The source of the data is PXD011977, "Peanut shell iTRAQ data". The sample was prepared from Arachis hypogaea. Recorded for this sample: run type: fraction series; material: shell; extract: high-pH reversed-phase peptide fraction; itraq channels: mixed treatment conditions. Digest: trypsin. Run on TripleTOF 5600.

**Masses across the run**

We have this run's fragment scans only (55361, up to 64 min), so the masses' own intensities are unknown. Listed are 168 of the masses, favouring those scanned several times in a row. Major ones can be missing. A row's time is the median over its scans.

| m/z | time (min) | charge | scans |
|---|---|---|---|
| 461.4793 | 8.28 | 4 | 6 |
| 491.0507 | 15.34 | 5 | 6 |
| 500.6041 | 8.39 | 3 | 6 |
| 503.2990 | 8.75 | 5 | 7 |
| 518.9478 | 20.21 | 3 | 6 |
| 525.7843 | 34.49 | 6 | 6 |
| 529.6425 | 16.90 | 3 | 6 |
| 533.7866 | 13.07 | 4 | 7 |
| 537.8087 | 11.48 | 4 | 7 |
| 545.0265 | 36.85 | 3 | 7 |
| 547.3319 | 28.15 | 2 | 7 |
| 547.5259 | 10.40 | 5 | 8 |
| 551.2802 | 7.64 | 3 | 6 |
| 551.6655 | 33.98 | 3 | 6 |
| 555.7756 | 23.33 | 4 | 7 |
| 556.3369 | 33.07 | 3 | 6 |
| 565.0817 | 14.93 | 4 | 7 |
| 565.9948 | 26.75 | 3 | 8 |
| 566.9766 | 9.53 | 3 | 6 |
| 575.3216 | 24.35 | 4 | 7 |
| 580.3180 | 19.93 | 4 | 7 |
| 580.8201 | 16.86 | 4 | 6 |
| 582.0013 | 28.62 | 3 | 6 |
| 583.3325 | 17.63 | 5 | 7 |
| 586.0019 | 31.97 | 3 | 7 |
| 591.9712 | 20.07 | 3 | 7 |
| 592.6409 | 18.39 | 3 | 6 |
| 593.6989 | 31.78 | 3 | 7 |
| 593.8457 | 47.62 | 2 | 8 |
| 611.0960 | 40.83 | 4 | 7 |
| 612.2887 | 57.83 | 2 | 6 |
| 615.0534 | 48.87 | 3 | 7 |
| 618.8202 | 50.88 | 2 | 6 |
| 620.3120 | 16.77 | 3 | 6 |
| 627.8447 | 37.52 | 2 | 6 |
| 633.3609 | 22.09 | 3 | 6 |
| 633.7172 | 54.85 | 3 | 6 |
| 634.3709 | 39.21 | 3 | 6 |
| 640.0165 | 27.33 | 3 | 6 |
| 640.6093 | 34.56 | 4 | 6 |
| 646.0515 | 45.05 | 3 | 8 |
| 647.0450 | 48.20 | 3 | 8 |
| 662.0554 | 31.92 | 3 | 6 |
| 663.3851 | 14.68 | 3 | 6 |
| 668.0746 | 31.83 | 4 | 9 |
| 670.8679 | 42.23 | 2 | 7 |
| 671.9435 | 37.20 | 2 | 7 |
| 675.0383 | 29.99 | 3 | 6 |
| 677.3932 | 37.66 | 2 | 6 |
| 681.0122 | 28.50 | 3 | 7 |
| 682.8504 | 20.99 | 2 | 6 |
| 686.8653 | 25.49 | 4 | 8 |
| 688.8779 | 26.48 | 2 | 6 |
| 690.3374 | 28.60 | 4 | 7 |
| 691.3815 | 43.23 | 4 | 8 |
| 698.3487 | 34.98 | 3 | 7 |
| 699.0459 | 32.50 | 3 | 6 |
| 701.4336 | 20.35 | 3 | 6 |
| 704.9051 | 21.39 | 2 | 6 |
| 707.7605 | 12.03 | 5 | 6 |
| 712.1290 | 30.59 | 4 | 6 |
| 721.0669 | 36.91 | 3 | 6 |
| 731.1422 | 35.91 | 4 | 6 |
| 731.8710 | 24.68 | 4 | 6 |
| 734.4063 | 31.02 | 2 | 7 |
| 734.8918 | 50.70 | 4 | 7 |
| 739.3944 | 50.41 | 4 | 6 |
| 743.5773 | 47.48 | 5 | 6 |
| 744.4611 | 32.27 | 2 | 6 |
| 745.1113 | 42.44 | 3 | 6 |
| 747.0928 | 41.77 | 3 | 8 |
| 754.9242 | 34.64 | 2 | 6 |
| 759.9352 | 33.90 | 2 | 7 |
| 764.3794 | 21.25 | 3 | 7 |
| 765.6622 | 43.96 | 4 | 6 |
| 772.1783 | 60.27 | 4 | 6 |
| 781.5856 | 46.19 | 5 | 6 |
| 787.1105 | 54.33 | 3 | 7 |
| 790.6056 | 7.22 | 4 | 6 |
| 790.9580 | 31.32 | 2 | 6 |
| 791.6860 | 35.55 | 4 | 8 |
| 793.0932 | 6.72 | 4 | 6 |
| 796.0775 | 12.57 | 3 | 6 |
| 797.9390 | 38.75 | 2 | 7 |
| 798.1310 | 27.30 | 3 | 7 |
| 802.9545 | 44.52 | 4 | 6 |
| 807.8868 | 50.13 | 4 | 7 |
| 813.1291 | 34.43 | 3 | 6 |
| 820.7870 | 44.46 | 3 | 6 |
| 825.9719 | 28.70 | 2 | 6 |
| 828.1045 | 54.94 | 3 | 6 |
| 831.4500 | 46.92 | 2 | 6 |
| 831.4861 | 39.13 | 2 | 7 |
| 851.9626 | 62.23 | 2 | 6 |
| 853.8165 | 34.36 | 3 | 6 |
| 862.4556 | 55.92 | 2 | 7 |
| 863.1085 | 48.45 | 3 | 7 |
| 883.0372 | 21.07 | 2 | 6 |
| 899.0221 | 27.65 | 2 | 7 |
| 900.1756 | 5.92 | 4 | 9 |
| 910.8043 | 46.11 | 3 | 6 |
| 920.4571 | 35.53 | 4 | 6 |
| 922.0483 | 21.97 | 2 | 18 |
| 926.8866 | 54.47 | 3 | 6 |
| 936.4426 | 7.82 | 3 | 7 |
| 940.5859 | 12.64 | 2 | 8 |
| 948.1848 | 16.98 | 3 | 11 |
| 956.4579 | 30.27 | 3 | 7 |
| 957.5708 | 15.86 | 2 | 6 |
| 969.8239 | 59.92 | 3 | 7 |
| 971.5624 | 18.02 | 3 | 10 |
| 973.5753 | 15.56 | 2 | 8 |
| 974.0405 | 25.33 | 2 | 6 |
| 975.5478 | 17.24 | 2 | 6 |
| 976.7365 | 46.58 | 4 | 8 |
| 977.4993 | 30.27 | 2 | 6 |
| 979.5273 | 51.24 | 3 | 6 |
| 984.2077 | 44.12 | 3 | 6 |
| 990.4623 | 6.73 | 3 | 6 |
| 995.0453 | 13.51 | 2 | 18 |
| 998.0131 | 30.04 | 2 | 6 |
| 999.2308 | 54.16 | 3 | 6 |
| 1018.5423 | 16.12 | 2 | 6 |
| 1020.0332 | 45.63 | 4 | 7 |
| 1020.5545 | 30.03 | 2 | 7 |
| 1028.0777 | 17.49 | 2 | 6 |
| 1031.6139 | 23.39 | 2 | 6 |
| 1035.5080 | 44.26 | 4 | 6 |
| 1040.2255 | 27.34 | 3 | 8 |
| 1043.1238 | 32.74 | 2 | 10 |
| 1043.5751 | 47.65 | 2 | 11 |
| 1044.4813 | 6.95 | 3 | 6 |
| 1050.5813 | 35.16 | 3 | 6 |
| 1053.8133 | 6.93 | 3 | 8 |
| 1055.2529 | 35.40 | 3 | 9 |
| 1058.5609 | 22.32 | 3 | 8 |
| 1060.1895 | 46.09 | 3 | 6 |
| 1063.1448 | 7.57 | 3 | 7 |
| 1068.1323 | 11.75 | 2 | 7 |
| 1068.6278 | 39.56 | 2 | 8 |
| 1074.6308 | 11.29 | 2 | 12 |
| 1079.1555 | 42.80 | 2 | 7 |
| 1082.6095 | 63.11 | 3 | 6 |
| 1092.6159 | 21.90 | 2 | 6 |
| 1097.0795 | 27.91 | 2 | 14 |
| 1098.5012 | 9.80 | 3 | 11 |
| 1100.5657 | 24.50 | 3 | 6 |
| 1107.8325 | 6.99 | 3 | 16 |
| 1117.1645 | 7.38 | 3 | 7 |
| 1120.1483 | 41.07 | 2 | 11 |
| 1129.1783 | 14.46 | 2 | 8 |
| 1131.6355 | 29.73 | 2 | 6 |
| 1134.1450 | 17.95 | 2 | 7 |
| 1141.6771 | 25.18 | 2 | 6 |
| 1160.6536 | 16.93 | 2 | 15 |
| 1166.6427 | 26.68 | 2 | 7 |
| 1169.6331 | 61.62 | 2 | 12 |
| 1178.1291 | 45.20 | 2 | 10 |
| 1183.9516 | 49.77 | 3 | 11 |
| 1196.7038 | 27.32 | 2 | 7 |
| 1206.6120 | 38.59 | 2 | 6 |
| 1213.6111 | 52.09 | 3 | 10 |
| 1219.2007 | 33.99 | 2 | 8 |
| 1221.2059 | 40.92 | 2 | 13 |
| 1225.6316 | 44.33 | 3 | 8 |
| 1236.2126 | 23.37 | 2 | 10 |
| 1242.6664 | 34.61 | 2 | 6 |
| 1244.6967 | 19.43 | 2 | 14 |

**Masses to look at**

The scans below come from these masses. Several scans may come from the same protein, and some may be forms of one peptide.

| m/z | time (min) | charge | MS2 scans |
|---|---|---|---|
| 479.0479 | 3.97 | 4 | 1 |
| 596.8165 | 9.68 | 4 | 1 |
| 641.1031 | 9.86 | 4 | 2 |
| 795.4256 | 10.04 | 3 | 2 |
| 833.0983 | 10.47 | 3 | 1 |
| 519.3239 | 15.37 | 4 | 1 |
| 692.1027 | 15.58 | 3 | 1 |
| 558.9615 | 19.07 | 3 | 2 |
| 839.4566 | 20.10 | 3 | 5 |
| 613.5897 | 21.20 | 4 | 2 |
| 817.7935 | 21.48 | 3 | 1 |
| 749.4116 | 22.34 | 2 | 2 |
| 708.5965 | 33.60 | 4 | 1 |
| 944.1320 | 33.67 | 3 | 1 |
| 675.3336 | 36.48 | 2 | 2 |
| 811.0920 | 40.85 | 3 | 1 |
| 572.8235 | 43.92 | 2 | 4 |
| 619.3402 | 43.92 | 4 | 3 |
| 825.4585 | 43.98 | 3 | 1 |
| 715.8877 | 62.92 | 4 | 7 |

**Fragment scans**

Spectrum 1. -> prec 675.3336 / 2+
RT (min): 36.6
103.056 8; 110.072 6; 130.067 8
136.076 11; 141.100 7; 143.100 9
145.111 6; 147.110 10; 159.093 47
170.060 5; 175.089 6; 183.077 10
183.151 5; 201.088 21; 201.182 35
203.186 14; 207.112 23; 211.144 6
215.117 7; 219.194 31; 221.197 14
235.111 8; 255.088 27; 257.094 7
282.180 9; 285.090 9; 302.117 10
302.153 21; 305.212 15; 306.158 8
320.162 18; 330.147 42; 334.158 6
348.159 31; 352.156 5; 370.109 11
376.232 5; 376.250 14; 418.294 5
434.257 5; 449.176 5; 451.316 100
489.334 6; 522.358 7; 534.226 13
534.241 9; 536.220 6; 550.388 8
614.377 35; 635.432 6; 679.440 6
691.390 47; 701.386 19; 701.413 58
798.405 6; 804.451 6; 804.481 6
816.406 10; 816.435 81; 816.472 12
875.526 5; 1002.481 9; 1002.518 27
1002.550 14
Suggested sequence: (+42.01)-ASFWDSYK(+304.21) 0.99
Identified fragments: 451.316 (y1), 614.377 (y2), 701.413 (y3), 816.435 (y4), 1002.518 (y5), 201.088 (b2), 348.159 (b3), 534.241 (b4), 183.077 (b2-18), 330.147 (b3-18), 320.162 (a3), 136.076 (imm Y), 159.093 (imm W), 305.212 (tag ion)

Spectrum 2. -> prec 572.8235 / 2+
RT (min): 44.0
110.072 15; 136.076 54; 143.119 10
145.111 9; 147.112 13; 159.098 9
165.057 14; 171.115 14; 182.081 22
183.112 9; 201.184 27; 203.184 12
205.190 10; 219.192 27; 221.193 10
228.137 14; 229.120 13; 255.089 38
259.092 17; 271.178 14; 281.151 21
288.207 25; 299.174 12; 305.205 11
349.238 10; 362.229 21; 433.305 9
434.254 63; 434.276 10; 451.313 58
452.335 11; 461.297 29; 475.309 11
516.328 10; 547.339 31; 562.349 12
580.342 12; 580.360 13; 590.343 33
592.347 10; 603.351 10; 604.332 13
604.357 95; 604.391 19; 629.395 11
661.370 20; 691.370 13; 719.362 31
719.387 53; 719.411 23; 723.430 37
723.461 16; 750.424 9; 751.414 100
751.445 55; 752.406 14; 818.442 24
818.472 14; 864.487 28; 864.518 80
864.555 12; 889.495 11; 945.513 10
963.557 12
Suggested sequence: (+304.21)-EIGFIVY 0.98
Identified fragments: 182.081 (y1), 281.151 (y2), 434.254 (b1), 547.339 (b2), 604.357 (b3), 751.414 (b4), 864.518 (b5), 723.430 (a4), 136.076 (imm Y)

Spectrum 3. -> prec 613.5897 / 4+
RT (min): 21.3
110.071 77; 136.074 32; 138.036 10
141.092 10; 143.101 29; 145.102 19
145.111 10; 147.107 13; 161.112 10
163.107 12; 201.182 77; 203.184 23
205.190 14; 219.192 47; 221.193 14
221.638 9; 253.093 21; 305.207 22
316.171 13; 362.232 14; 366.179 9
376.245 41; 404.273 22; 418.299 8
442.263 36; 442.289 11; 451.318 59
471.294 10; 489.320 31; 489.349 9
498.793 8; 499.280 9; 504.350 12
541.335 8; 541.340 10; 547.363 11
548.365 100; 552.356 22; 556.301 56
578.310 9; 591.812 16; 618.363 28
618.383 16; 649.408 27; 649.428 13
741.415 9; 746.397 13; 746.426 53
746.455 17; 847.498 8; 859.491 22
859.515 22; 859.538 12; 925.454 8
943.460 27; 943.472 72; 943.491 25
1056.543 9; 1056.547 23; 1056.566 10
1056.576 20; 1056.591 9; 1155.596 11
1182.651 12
Suggested sequence: (+304.21)-HVAESDIVFVSVNTPTK(+304.21) 0.99
Identified fragments: 451.318 (y1), 552.356 (y2), 649.428 (y3), 442.263 (b1), 221.638 (b1^2), 541.340 (b2), 741.415 (b4), 943.472 (b6), 1056.566 (b7), 578.310 (b8^2), 847.498 (y5-17), 746.426 (y11-17^2), 925.454 (b6-18), 110.071 (imm H)

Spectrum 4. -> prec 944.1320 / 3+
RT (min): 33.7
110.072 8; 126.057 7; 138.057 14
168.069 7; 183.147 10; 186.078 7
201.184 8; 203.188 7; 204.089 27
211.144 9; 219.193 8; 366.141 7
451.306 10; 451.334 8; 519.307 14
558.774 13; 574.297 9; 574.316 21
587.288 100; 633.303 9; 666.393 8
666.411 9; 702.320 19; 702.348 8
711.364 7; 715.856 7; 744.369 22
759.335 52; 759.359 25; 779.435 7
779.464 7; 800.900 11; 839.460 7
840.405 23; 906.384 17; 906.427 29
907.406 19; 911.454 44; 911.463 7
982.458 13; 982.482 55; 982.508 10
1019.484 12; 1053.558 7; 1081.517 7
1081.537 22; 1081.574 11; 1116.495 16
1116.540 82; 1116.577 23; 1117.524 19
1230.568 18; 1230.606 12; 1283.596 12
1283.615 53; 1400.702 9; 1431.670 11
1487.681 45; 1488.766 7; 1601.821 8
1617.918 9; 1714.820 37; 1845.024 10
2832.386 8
Suggested sequence: (+304.21)-GPDHEAAVSDFGLNPLFGN(+0.98)GGPSNR 0.99
Identified fragments: 587.288 (y6), 702.320 (y7), 759.335 (y8), 1019.484 (y10), 1116.540 (y11), 558.774 (y11^2), 1230.568 (y12), 1400.702 (y14), 574.316 (b3), 711.364 (b4), 840.405 (b5), 911.454 (b6), 982.482 (b7), 1081.574 (b8), 1283.615 (b10), 715.856 (b11^2), 1487.681 (b12), 744.369 (b12^2), 800.900 (b13^2), 1714.820 (b14), 633.303 (b10-18^2), 1053.558 (a8), 183.147 (internal PL-28), 211.144 (internal PL), 110.072 (imm H)

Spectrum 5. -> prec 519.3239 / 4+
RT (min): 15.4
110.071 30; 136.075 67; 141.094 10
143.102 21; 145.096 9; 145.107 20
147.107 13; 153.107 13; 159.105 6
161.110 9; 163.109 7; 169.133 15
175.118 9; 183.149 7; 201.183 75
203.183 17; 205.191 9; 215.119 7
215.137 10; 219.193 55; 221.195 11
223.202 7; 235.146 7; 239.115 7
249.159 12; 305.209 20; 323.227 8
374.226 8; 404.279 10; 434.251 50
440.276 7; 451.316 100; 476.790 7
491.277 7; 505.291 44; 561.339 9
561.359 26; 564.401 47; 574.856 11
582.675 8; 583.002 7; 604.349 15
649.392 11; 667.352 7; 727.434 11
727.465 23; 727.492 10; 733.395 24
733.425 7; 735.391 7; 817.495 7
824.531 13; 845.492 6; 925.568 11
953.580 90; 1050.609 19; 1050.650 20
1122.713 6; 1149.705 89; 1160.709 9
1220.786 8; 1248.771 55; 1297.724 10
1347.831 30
Suggested sequence: (+304.21)-SK(+304.21)EPVVVYLK(+304.21) 0.99
Identified fragments: 451.316 (y1), 564.401 (y2), 727.465 (y3), 561.359 (y7^2), 824.531 (b2), 953.580 (b3), 1050.650 (b4), 1149.705 (b5), 1248.771 (b6), 1347.831 (b7), 136.075 (imm Y), 305.209 (tag ion)

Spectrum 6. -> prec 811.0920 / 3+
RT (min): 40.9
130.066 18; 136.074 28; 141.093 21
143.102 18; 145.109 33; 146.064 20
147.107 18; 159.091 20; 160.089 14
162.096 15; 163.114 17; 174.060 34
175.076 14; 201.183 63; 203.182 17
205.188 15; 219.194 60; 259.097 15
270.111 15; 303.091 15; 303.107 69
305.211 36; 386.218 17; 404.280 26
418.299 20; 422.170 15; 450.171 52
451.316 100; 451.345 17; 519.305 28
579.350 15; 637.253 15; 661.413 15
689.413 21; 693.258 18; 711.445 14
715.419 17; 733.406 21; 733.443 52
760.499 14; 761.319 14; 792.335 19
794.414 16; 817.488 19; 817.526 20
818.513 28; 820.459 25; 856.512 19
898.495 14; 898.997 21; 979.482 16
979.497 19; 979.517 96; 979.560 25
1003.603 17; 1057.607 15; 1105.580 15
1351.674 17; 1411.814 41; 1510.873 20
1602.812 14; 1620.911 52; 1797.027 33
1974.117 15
Suggested sequence: (+42.01)-MEFWGVEVK(+304.21)PGDC(+57.02)VK(+304.21) 0.99
Identified fragments: 451.316 (y1), 979.517 (y6), 1411.814 (y7), 1510.873 (y8), 820.459 (y9^2), 174.060 (b1), 303.107 (b2), 450.171 (b3), 693.258 (b5), 792.335 (b6), 146.064 (a1), 422.170 (a3), 661.413 (internal EVK(+304.21)), 159.091 (imm W), 305.211 (tag ion)

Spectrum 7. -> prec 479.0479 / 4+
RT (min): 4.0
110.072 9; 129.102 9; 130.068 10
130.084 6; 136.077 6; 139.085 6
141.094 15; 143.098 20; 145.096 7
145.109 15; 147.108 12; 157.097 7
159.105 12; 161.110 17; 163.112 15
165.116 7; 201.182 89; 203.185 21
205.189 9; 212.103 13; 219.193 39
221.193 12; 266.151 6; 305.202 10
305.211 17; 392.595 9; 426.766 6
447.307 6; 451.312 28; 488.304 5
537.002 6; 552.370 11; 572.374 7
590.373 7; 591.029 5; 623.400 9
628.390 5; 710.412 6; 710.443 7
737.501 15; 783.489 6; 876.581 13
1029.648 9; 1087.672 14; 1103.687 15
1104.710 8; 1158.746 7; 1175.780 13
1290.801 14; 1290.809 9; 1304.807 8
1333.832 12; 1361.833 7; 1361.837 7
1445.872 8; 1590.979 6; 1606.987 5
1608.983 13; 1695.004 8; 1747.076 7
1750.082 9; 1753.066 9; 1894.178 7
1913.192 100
Suggested sequence: (+304.21)-K(+304.21)RPNVSATK(+304.21) 0.99
Identified fragments: 451.312 (y1), 552.370 (y2), 623.400 (y3), 710.443 (y4), 737.501 (b1), 447.307 (b2^2), 1104.710 (b4), 1290.809 (b6), 1361.837 (b7), 488.304 (b8^3), 876.581 (b2-17), 1087.672 (b4-17), 1445.872 (b8-17), 1913.192 (p), 305.211 (tag ion)

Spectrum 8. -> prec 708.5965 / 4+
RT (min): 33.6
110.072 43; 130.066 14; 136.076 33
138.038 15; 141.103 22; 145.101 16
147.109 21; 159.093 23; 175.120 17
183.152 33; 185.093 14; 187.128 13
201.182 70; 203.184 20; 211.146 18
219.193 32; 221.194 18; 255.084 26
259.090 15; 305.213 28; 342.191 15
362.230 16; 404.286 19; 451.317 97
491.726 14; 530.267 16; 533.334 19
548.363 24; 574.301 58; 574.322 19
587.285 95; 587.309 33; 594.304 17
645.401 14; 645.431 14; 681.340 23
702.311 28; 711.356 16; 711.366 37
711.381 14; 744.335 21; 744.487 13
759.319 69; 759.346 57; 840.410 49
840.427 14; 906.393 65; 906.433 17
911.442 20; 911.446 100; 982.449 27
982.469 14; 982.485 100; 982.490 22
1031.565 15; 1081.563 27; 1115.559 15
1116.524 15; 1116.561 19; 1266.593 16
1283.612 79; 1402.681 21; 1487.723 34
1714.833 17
Suggested sequence: (+304.21)-GPDHEAAVSDFGLNPLFGN(+0.98)GGPSNR as its M+1 isotope 0.90
Identified fragments: 175.120 (y1), 530.267 (y5), 587.285 (y6), 702.311 (y7), 759.346 (y8), 906.393 (y9), 1116.561 (y11), 362.230 (b1), 574.322 (b3), 711.366 (b4), 840.410 (b5), 911.446 (b6), 982.490 (b7), 1081.563 (b8), 1283.612 (b10), 1487.723 (b12), 1714.833 (b14), 906.433 (b15^2), 110.072 (imm H), 305.213 (tag ion)

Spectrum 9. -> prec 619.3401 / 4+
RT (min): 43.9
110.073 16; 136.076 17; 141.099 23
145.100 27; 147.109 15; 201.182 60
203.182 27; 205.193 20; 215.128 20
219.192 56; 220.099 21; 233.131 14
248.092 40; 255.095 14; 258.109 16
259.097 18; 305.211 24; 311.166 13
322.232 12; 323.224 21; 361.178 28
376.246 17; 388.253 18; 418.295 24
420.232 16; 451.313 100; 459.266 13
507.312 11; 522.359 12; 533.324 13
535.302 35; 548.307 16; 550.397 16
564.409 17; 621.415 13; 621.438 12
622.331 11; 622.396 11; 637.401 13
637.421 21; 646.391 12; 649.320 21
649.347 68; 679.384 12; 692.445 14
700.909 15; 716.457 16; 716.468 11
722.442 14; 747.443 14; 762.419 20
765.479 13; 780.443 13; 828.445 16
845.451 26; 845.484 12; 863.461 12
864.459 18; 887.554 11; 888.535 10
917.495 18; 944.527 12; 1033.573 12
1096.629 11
Suggested sequence: (+304.21)-TENLTVAEGVESTFAGLK(+304.21) 0.90
Identified fragments: 451.313 (y1), 564.409 (y2), 621.415 (y3), 692.445 (y4), 535.302 (b2), 649.347 (b3), 762.419 (b4), 863.461 (b5), 1033.573 (b7), 845.451 (b5-18), 944.527 (b6-18), 507.312 (a2), 305.211 (tag ion)

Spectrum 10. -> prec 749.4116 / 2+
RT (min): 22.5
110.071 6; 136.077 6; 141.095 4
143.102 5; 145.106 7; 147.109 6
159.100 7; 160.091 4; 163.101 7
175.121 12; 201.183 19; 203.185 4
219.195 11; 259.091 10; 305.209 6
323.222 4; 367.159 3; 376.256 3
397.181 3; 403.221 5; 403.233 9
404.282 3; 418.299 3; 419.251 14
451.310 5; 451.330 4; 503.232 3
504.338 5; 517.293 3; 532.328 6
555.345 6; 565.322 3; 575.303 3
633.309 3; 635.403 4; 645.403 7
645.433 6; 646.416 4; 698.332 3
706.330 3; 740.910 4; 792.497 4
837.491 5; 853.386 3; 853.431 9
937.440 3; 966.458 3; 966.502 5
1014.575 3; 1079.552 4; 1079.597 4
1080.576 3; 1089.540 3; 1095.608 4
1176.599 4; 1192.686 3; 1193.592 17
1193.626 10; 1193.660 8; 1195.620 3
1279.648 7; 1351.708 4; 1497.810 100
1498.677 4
Suggested sequence: (+304.21)-NLIFSTDVER 0.98
Identified fragments: 175.121 (y1), 403.233 (y3), 706.330 (y6), 966.502 (y8), 1079.552 (y9), 419.251 (b1), 645.433 (b3), 792.497 (b4), 1095.608 (b7), 504.338 (a2), 740.910 (p-17^2)

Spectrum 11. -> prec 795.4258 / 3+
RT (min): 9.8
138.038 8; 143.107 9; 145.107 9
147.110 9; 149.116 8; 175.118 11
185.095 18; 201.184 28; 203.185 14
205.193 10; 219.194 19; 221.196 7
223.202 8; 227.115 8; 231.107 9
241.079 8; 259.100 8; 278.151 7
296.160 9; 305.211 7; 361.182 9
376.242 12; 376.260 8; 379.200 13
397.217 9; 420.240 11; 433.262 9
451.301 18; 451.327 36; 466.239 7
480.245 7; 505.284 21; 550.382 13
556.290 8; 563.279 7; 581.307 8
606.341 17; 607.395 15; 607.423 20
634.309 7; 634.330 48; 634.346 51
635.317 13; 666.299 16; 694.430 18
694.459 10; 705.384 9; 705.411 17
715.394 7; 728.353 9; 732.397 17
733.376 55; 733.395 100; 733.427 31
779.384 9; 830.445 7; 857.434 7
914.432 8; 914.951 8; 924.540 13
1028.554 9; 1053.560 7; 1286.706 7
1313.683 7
Suggested sequence: (+304.21)-AEEVPPTTTTEETSGVK(+304.21) 0.99
Identified fragments: 451.327 (y1), 550.382 (y2), 607.395 (y3), 694.430 (y4), 924.540 (y6), 1053.560 (y7), 376.242 (b1), 505.284 (b2), 634.330 (b3), 733.395 (b4), 830.445 (b5), 1028.554 (b7), 715.394 (b4-18), 1313.683 (b10-18), 606.341 (a3), 305.211 (tag ion)

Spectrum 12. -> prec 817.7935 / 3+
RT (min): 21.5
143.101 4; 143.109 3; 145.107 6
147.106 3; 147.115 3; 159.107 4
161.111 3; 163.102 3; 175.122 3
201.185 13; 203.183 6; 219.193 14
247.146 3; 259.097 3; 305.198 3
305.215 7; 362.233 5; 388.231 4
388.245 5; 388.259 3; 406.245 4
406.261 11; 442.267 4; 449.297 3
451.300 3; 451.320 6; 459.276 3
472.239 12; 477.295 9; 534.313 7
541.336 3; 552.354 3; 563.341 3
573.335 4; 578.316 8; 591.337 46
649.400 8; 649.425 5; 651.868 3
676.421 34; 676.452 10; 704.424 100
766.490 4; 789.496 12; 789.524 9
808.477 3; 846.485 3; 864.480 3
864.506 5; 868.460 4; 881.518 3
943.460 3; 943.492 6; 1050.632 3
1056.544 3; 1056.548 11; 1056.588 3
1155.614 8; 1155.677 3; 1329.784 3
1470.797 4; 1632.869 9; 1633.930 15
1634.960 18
Same neutral mass as scan 3, at another charge and at about the same time. Recurring here: that scan's b1, b2, b6, b7, b8^2, y1, y2 and y3.
Suggested sequence: (+304.21)-HVAESDIVFVSVNTPTK(+304.21) 0.90
Identified fragments: 451.320 (y1), 552.354 (y2), 649.425 (y3), 864.506 (y5), 442.267 (b1), 541.336 (b2), 943.492 (b6), 472.239 (b6^2), 1056.548 (b7), 1155.614 (b8), 578.316 (b8^2), 846.485 (y5-18), 1470.797 (b11-18)

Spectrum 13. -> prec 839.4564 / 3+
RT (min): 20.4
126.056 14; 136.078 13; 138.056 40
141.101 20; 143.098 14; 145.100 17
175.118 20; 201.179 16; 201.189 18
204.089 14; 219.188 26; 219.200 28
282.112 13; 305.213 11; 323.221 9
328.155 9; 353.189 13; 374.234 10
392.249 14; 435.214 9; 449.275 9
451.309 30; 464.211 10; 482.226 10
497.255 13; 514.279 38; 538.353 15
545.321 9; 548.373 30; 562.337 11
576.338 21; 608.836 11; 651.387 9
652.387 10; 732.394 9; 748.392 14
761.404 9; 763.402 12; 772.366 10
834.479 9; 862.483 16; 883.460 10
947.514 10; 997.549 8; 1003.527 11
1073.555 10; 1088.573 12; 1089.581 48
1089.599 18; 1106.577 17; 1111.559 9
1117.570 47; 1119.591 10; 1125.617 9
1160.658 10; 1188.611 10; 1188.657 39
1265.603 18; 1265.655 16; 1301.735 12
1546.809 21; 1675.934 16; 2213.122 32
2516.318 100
Suggested sequence: (+304.21)-SGLGYTIVRPGPLEEEPGGQR 0.65; another sequence or form 0.35
Identified fragments: 175.118 (y1), 514.279 (y5), 772.366 (y7), 1111.559 (y10), 1265.603 (y12), 392.249 (b1), 449.275 (b2), 497.255 (y5-17), 136.078 (imm Y), 305.213 (tag ion)

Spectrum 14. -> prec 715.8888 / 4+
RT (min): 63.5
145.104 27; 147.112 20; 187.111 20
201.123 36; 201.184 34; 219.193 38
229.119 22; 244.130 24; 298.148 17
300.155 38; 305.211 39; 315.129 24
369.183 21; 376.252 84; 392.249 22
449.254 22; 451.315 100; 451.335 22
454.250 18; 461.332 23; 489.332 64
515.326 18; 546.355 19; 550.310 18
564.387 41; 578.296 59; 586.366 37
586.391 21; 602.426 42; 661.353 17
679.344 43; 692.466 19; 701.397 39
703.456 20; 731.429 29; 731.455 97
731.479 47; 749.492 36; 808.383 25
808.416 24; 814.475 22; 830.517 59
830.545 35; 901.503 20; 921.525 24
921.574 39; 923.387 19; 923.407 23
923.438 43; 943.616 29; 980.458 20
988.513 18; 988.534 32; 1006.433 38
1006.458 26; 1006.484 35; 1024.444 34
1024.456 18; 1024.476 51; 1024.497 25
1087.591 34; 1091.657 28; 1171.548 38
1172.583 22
Suggested sequence: (+304.21)-ALIEVIAQDAMASGVVSSIDALNLR 0.99
Identified fragments: 515.326 (y4), 586.366 (y5), 701.397 (y6), 814.475 (y7), 901.503 (y8), 988.534 (y9), 1087.591 (y10), 376.252 (b1), 489.332 (b2), 602.426 (b3), 731.455 (b4), 830.517 (b5), 943.616 (b6), 461.332 (a2), 244.130 (internal SGV), 300.155 (internal IDA), 315.129 (internal AQD), 305.211 (tag ion)

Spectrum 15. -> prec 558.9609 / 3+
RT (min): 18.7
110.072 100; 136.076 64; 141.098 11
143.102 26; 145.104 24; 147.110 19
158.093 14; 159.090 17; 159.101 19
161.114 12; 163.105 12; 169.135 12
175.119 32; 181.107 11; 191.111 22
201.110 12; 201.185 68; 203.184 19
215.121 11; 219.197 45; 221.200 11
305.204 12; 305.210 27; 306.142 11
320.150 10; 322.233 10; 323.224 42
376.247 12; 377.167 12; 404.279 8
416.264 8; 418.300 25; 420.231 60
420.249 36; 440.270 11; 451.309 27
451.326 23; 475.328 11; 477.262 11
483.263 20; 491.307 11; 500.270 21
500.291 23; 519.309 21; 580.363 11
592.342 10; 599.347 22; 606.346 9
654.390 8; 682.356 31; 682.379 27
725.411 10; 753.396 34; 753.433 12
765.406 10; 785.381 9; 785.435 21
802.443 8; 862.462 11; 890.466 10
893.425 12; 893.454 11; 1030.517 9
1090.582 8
Suggested sequence: (+304.21)-DVYAHWVPVER 0.99
Identified fragments: 175.119 (y1), 500.291 (y4), 599.347 (y5), 785.435 (y6), 420.231 (b1), 519.309 (b2), 682.379 (b3), 753.396 (b4), 890.466 (b5), 158.093 (y1-17), 483.263 (y4-17), 491.307 (a2), 725.411 (a4), 110.072 (imm H), 136.076 (imm Y), 159.090 (imm W)

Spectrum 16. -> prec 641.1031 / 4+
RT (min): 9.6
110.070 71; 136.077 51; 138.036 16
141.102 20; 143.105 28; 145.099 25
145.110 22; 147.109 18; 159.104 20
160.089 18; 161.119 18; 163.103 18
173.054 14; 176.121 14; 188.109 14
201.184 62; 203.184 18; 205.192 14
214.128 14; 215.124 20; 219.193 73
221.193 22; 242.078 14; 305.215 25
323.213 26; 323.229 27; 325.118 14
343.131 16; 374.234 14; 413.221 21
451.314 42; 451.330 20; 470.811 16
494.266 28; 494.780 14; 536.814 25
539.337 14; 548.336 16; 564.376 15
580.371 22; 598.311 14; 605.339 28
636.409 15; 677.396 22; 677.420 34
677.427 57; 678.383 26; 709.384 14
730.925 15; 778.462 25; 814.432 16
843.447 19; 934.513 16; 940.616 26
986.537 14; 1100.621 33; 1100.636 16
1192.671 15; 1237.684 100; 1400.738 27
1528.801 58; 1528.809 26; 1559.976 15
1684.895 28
Suggested sequence: (+304.21)-HERPYLHYQVGVTPEK(+304.21) 0.99
Identified fragments: 451.314 (y1), 580.371 (y2), 677.420 (y3), 778.462 (y4), 494.266 (b5^2), 1100.621 (b6), 1237.684 (b7), 1400.738 (b8), 1528.801 (b9), 814.432 (b10^2), 1684.895 (b11), 110.070 (imm H), 136.077 (imm Y), 305.215 (tag ion)

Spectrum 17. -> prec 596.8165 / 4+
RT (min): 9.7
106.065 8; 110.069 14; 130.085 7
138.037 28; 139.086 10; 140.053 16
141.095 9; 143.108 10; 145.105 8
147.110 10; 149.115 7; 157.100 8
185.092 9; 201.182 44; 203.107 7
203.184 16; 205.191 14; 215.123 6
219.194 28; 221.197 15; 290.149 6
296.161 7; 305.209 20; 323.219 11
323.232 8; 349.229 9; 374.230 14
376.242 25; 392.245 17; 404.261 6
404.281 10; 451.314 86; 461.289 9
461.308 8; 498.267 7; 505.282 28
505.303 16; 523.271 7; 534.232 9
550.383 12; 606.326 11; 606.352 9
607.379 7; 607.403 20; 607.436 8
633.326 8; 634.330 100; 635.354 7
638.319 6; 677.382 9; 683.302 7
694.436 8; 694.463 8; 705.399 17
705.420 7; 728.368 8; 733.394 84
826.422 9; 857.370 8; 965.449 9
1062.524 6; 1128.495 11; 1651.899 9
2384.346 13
The same neutral mass as scan 11, in a different charge state and at about the same time. Recurring here: that scan's b1, b2, b3, b4, y2, y3 and y4.
Suggested sequence: (+304.21)-AEEVPPTTTTEETSGVK(+304.21) 0.90
Identified fragments: 451.314 (y1), 550.383 (y2), 607.403 (y3), 694.436 (y4), 826.422 (y13^2), 376.242 (b1), 505.282 (b2), 634.330 (b3), 733.394 (b4), 606.326 (a3), 705.399 (a4), 305.209 (tag ion)

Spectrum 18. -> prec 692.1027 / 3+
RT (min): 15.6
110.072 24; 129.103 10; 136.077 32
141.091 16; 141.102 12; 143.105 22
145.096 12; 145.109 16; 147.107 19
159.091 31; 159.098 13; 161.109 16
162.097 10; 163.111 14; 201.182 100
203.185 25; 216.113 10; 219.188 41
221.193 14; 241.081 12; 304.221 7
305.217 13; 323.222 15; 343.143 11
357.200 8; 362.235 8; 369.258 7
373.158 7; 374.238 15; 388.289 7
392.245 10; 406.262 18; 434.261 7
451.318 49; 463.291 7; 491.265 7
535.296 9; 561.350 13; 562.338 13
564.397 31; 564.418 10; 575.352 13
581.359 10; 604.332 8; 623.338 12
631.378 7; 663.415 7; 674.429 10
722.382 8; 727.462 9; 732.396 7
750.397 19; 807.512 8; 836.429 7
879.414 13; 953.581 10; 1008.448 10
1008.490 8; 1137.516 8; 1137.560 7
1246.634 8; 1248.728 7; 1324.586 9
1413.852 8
Same neutral mass as scan 5, in a different charge state and at about the same time. The peaks in common include that scan's b3, y1, y2 and y3.
Suggested sequence: (+304.21)-SK(+304.21)EPVVVYLK(+304.21) 0.99
Identified fragments: 451.318 (y1), 564.397 (y2), 727.462 (y3), 392.245 (b1), 953.581 (b3), 575.352 (b5^2), 674.429 (b7^2), 807.512 (b2-17), 136.077 (imm Y)

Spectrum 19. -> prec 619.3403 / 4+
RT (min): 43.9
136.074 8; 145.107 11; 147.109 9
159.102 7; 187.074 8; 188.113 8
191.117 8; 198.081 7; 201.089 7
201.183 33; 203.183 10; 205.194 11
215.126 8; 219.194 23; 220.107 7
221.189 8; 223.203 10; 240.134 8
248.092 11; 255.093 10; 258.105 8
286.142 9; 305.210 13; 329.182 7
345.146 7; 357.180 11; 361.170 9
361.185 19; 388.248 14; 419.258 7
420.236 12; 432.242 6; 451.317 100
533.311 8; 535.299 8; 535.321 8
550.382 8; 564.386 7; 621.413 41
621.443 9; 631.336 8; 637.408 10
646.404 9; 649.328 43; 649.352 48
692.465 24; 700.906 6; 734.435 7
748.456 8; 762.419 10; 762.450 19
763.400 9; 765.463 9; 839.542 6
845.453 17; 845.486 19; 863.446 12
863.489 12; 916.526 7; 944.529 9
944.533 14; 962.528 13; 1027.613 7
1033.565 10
Same precursor as scan 9 and at about the same time. The peaks in common include that scan's b2, b3, b4, b7, y1 and y3.
Suggested sequence: (+304.21)-TENLTVAEGVESTFAGLK(+304.21) 0.99
Identified fragments: 451.317 (y1), 621.413 (y3), 692.465 (y4), 839.542 (y5), 1027.613 (y7), 535.299 (b2), 649.352 (b3), 762.419 (b4), 863.489 (b5), 962.528 (b6), 1033.565 (b7), 631.336 (b3-18), 845.453 (b5-18), 944.533 (b6-18), 734.435 (a4), 329.182 (internal NLT), 305.210 (tag ion)

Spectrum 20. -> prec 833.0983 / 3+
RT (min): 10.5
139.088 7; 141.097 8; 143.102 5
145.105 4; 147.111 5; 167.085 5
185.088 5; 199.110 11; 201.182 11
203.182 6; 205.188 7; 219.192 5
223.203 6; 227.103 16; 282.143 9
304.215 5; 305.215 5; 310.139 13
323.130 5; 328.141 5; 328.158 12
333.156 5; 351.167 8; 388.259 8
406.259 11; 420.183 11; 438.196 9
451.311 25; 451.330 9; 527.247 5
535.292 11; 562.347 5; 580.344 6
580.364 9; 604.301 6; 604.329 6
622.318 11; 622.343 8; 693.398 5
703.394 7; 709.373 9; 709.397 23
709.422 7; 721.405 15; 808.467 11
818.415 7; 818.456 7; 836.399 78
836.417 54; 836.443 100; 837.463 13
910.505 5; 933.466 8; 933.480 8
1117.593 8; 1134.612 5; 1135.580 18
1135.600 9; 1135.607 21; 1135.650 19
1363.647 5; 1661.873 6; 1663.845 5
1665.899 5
Suggested sequence: unidentified

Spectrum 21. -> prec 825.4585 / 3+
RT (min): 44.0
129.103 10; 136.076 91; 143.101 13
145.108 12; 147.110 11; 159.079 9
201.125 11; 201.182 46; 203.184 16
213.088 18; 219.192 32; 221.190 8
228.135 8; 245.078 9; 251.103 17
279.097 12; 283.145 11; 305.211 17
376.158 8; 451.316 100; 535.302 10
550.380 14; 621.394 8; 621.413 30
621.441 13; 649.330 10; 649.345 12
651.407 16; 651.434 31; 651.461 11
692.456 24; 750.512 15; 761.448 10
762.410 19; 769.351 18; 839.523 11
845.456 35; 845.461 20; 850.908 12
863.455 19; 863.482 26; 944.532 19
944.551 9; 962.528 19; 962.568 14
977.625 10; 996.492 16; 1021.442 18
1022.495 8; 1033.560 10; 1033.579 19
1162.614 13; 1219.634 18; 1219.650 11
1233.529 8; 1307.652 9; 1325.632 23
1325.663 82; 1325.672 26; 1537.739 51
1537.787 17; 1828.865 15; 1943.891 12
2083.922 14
Same neutral mass as scan 19, in a different charge state and at about the same time. The peaks in common include that scan's b3, b5, b6, b7, y1, y3, y4 and y5.
Suggested sequence: (+304.21)-TENLTVAEGVESTFAGLK(+304.21) 0.99
Identified fragments: 451.316 (y1), 621.413 (y3), 692.456 (y4), 839.523 (y5), 535.302 (b2), 649.345 (b3), 863.482 (b5), 962.528 (b6), 1033.579 (b7), 1162.614 (b8), 1219.650 (b9), 845.461 (b5-18), 944.532 (b6-18), 305.211 (tag ion)

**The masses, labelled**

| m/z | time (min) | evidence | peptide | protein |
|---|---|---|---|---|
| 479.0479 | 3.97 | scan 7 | (+304.21)-K(+304.21)RPNVSATK(+304.21) | Nucleoplasmin-like domain-containing protein (A0A445AA95) |
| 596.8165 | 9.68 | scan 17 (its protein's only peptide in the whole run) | (+304.21)-AEEVPPTTTTEETSGVK(+304.21) | Plasma membrane-associated cation-binding protein (A0A444ZGE9) (rests on one peptide) |
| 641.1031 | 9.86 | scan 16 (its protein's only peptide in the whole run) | (+304.21)-HERPYLHYQVGVTPEK(+304.21) | Isopenicillin N synthase-like Fe(2+) 2OG dioxygenase domain-containing protein (A0A445BZZ1) (rests on one peptide) |
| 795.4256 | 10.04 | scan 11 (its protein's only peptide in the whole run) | (+304.21)-AEEVPPTTTTEETSGVK(+304.21) | Plasma membrane-associated cation-binding protein (A0A444ZGE9) (rests on one peptide) |
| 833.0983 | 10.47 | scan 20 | unlabelled | - |
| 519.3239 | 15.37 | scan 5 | (+304.21)-SK(+304.21)EPVVVYLK(+304.21) | Nucleoplasmin-like domain-containing protein (A0A445AA95) |
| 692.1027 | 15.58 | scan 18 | (+304.21)-SK(+304.21)EPVVVYLK(+304.21) | Nucleoplasmin-like domain-containing protein (A0A445AA95) |
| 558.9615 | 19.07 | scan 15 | (+304.21)-DVYAHWVPVER | UDP-glucose 6-dehydrogenase (A0A445D5C7) |
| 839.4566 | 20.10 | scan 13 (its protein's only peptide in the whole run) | (+304.21)-SGLGYTIVRPGPLEEEPGGQR (uncertain) | NAD(P)-binding domain-containing protein (A0A445C0R2), if the peptide is right (rests on one peptide) |
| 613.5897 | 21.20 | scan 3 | (+304.21)-HVAESDIVFVSVNTPTK(+304.21) | UDP-glucose 6-dehydrogenase (A0A445D5C7) |
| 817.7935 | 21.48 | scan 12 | (+304.21)-HVAESDIVFVSVNTPTK(+304.21) | UDP-glucose 6-dehydrogenase (A0A445D5C7) |
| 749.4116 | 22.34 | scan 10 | (+304.21)-NLIFSTDVER | a variant or close relative of UDP-glucose 6-dehydrogenase (A0A445D5C7) |
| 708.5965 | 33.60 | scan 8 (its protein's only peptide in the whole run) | (+304.21)-GPDHEAAVSDFGLNPLFGN(+0.98)GGPSNR as its M+1 isotope | Protein kinase domain-containing protein (A0A445EKE5) (rests on one peptide) |
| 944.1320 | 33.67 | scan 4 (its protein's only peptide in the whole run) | (+304.21)-GPDHEAAVSDFGLNPLFGN(+0.98)GGPSNR | Protein kinase domain-containing protein (A0A445EKE5) (rests on one peptide) |
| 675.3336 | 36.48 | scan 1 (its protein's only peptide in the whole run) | (+42.01)-ASFWDSYK(+304.21) | Succinate dehydrogenase subunit 6, mitochondrial (A0A444ZJ86) (rests on one peptide) |
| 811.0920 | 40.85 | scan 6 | (+42.01)-MEFWGVEVK(+304.21)PGDC(+57.02)VK(+304.21) | Nucleoplasmin-like domain-containing protein (A0A445AA95) |
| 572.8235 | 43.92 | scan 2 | (+304.21)-EIGFIVY | UDP-glucose 6-dehydrogenase (A0A445D5C7) |
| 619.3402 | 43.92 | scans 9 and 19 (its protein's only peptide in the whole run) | (+304.21)-TENLTVAEGVESTFAGLK(+304.21) | Eukaryotic translation initiation factor 2 subunit beta (A0A445AMK2) (rests on one peptide) |
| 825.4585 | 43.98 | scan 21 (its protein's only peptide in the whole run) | (+304.21)-TENLTVAEGVESTFAGLK(+304.21) | Eukaryotic translation initiation factor 2 subunit beta (A0A445AMK2) (rests on one peptide) |
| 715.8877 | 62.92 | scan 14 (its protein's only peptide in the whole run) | (+304.21)-ALIEVIAQDAMASGVVSSIDALNLR | Non-structural maintenance of chromosomes element 1 homolog (A0A445AFU8) (rests on one peptide) |

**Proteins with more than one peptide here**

- Scans 2, 3, 10, 12 and 15: 4 peptides of UDP-glucose 6-dehydrogenase (Ahy_A05g024206, A0A445D5C7) or of its close relatives.
- Scans 5, 6, 7 and 18: 3 peptides of Nucleoplasmin-like domain-containing protein (Ahy_B03g068619, A0A445AA95). These scans cover residues 1-15, 42-51 and 190-198 of its 260 residues.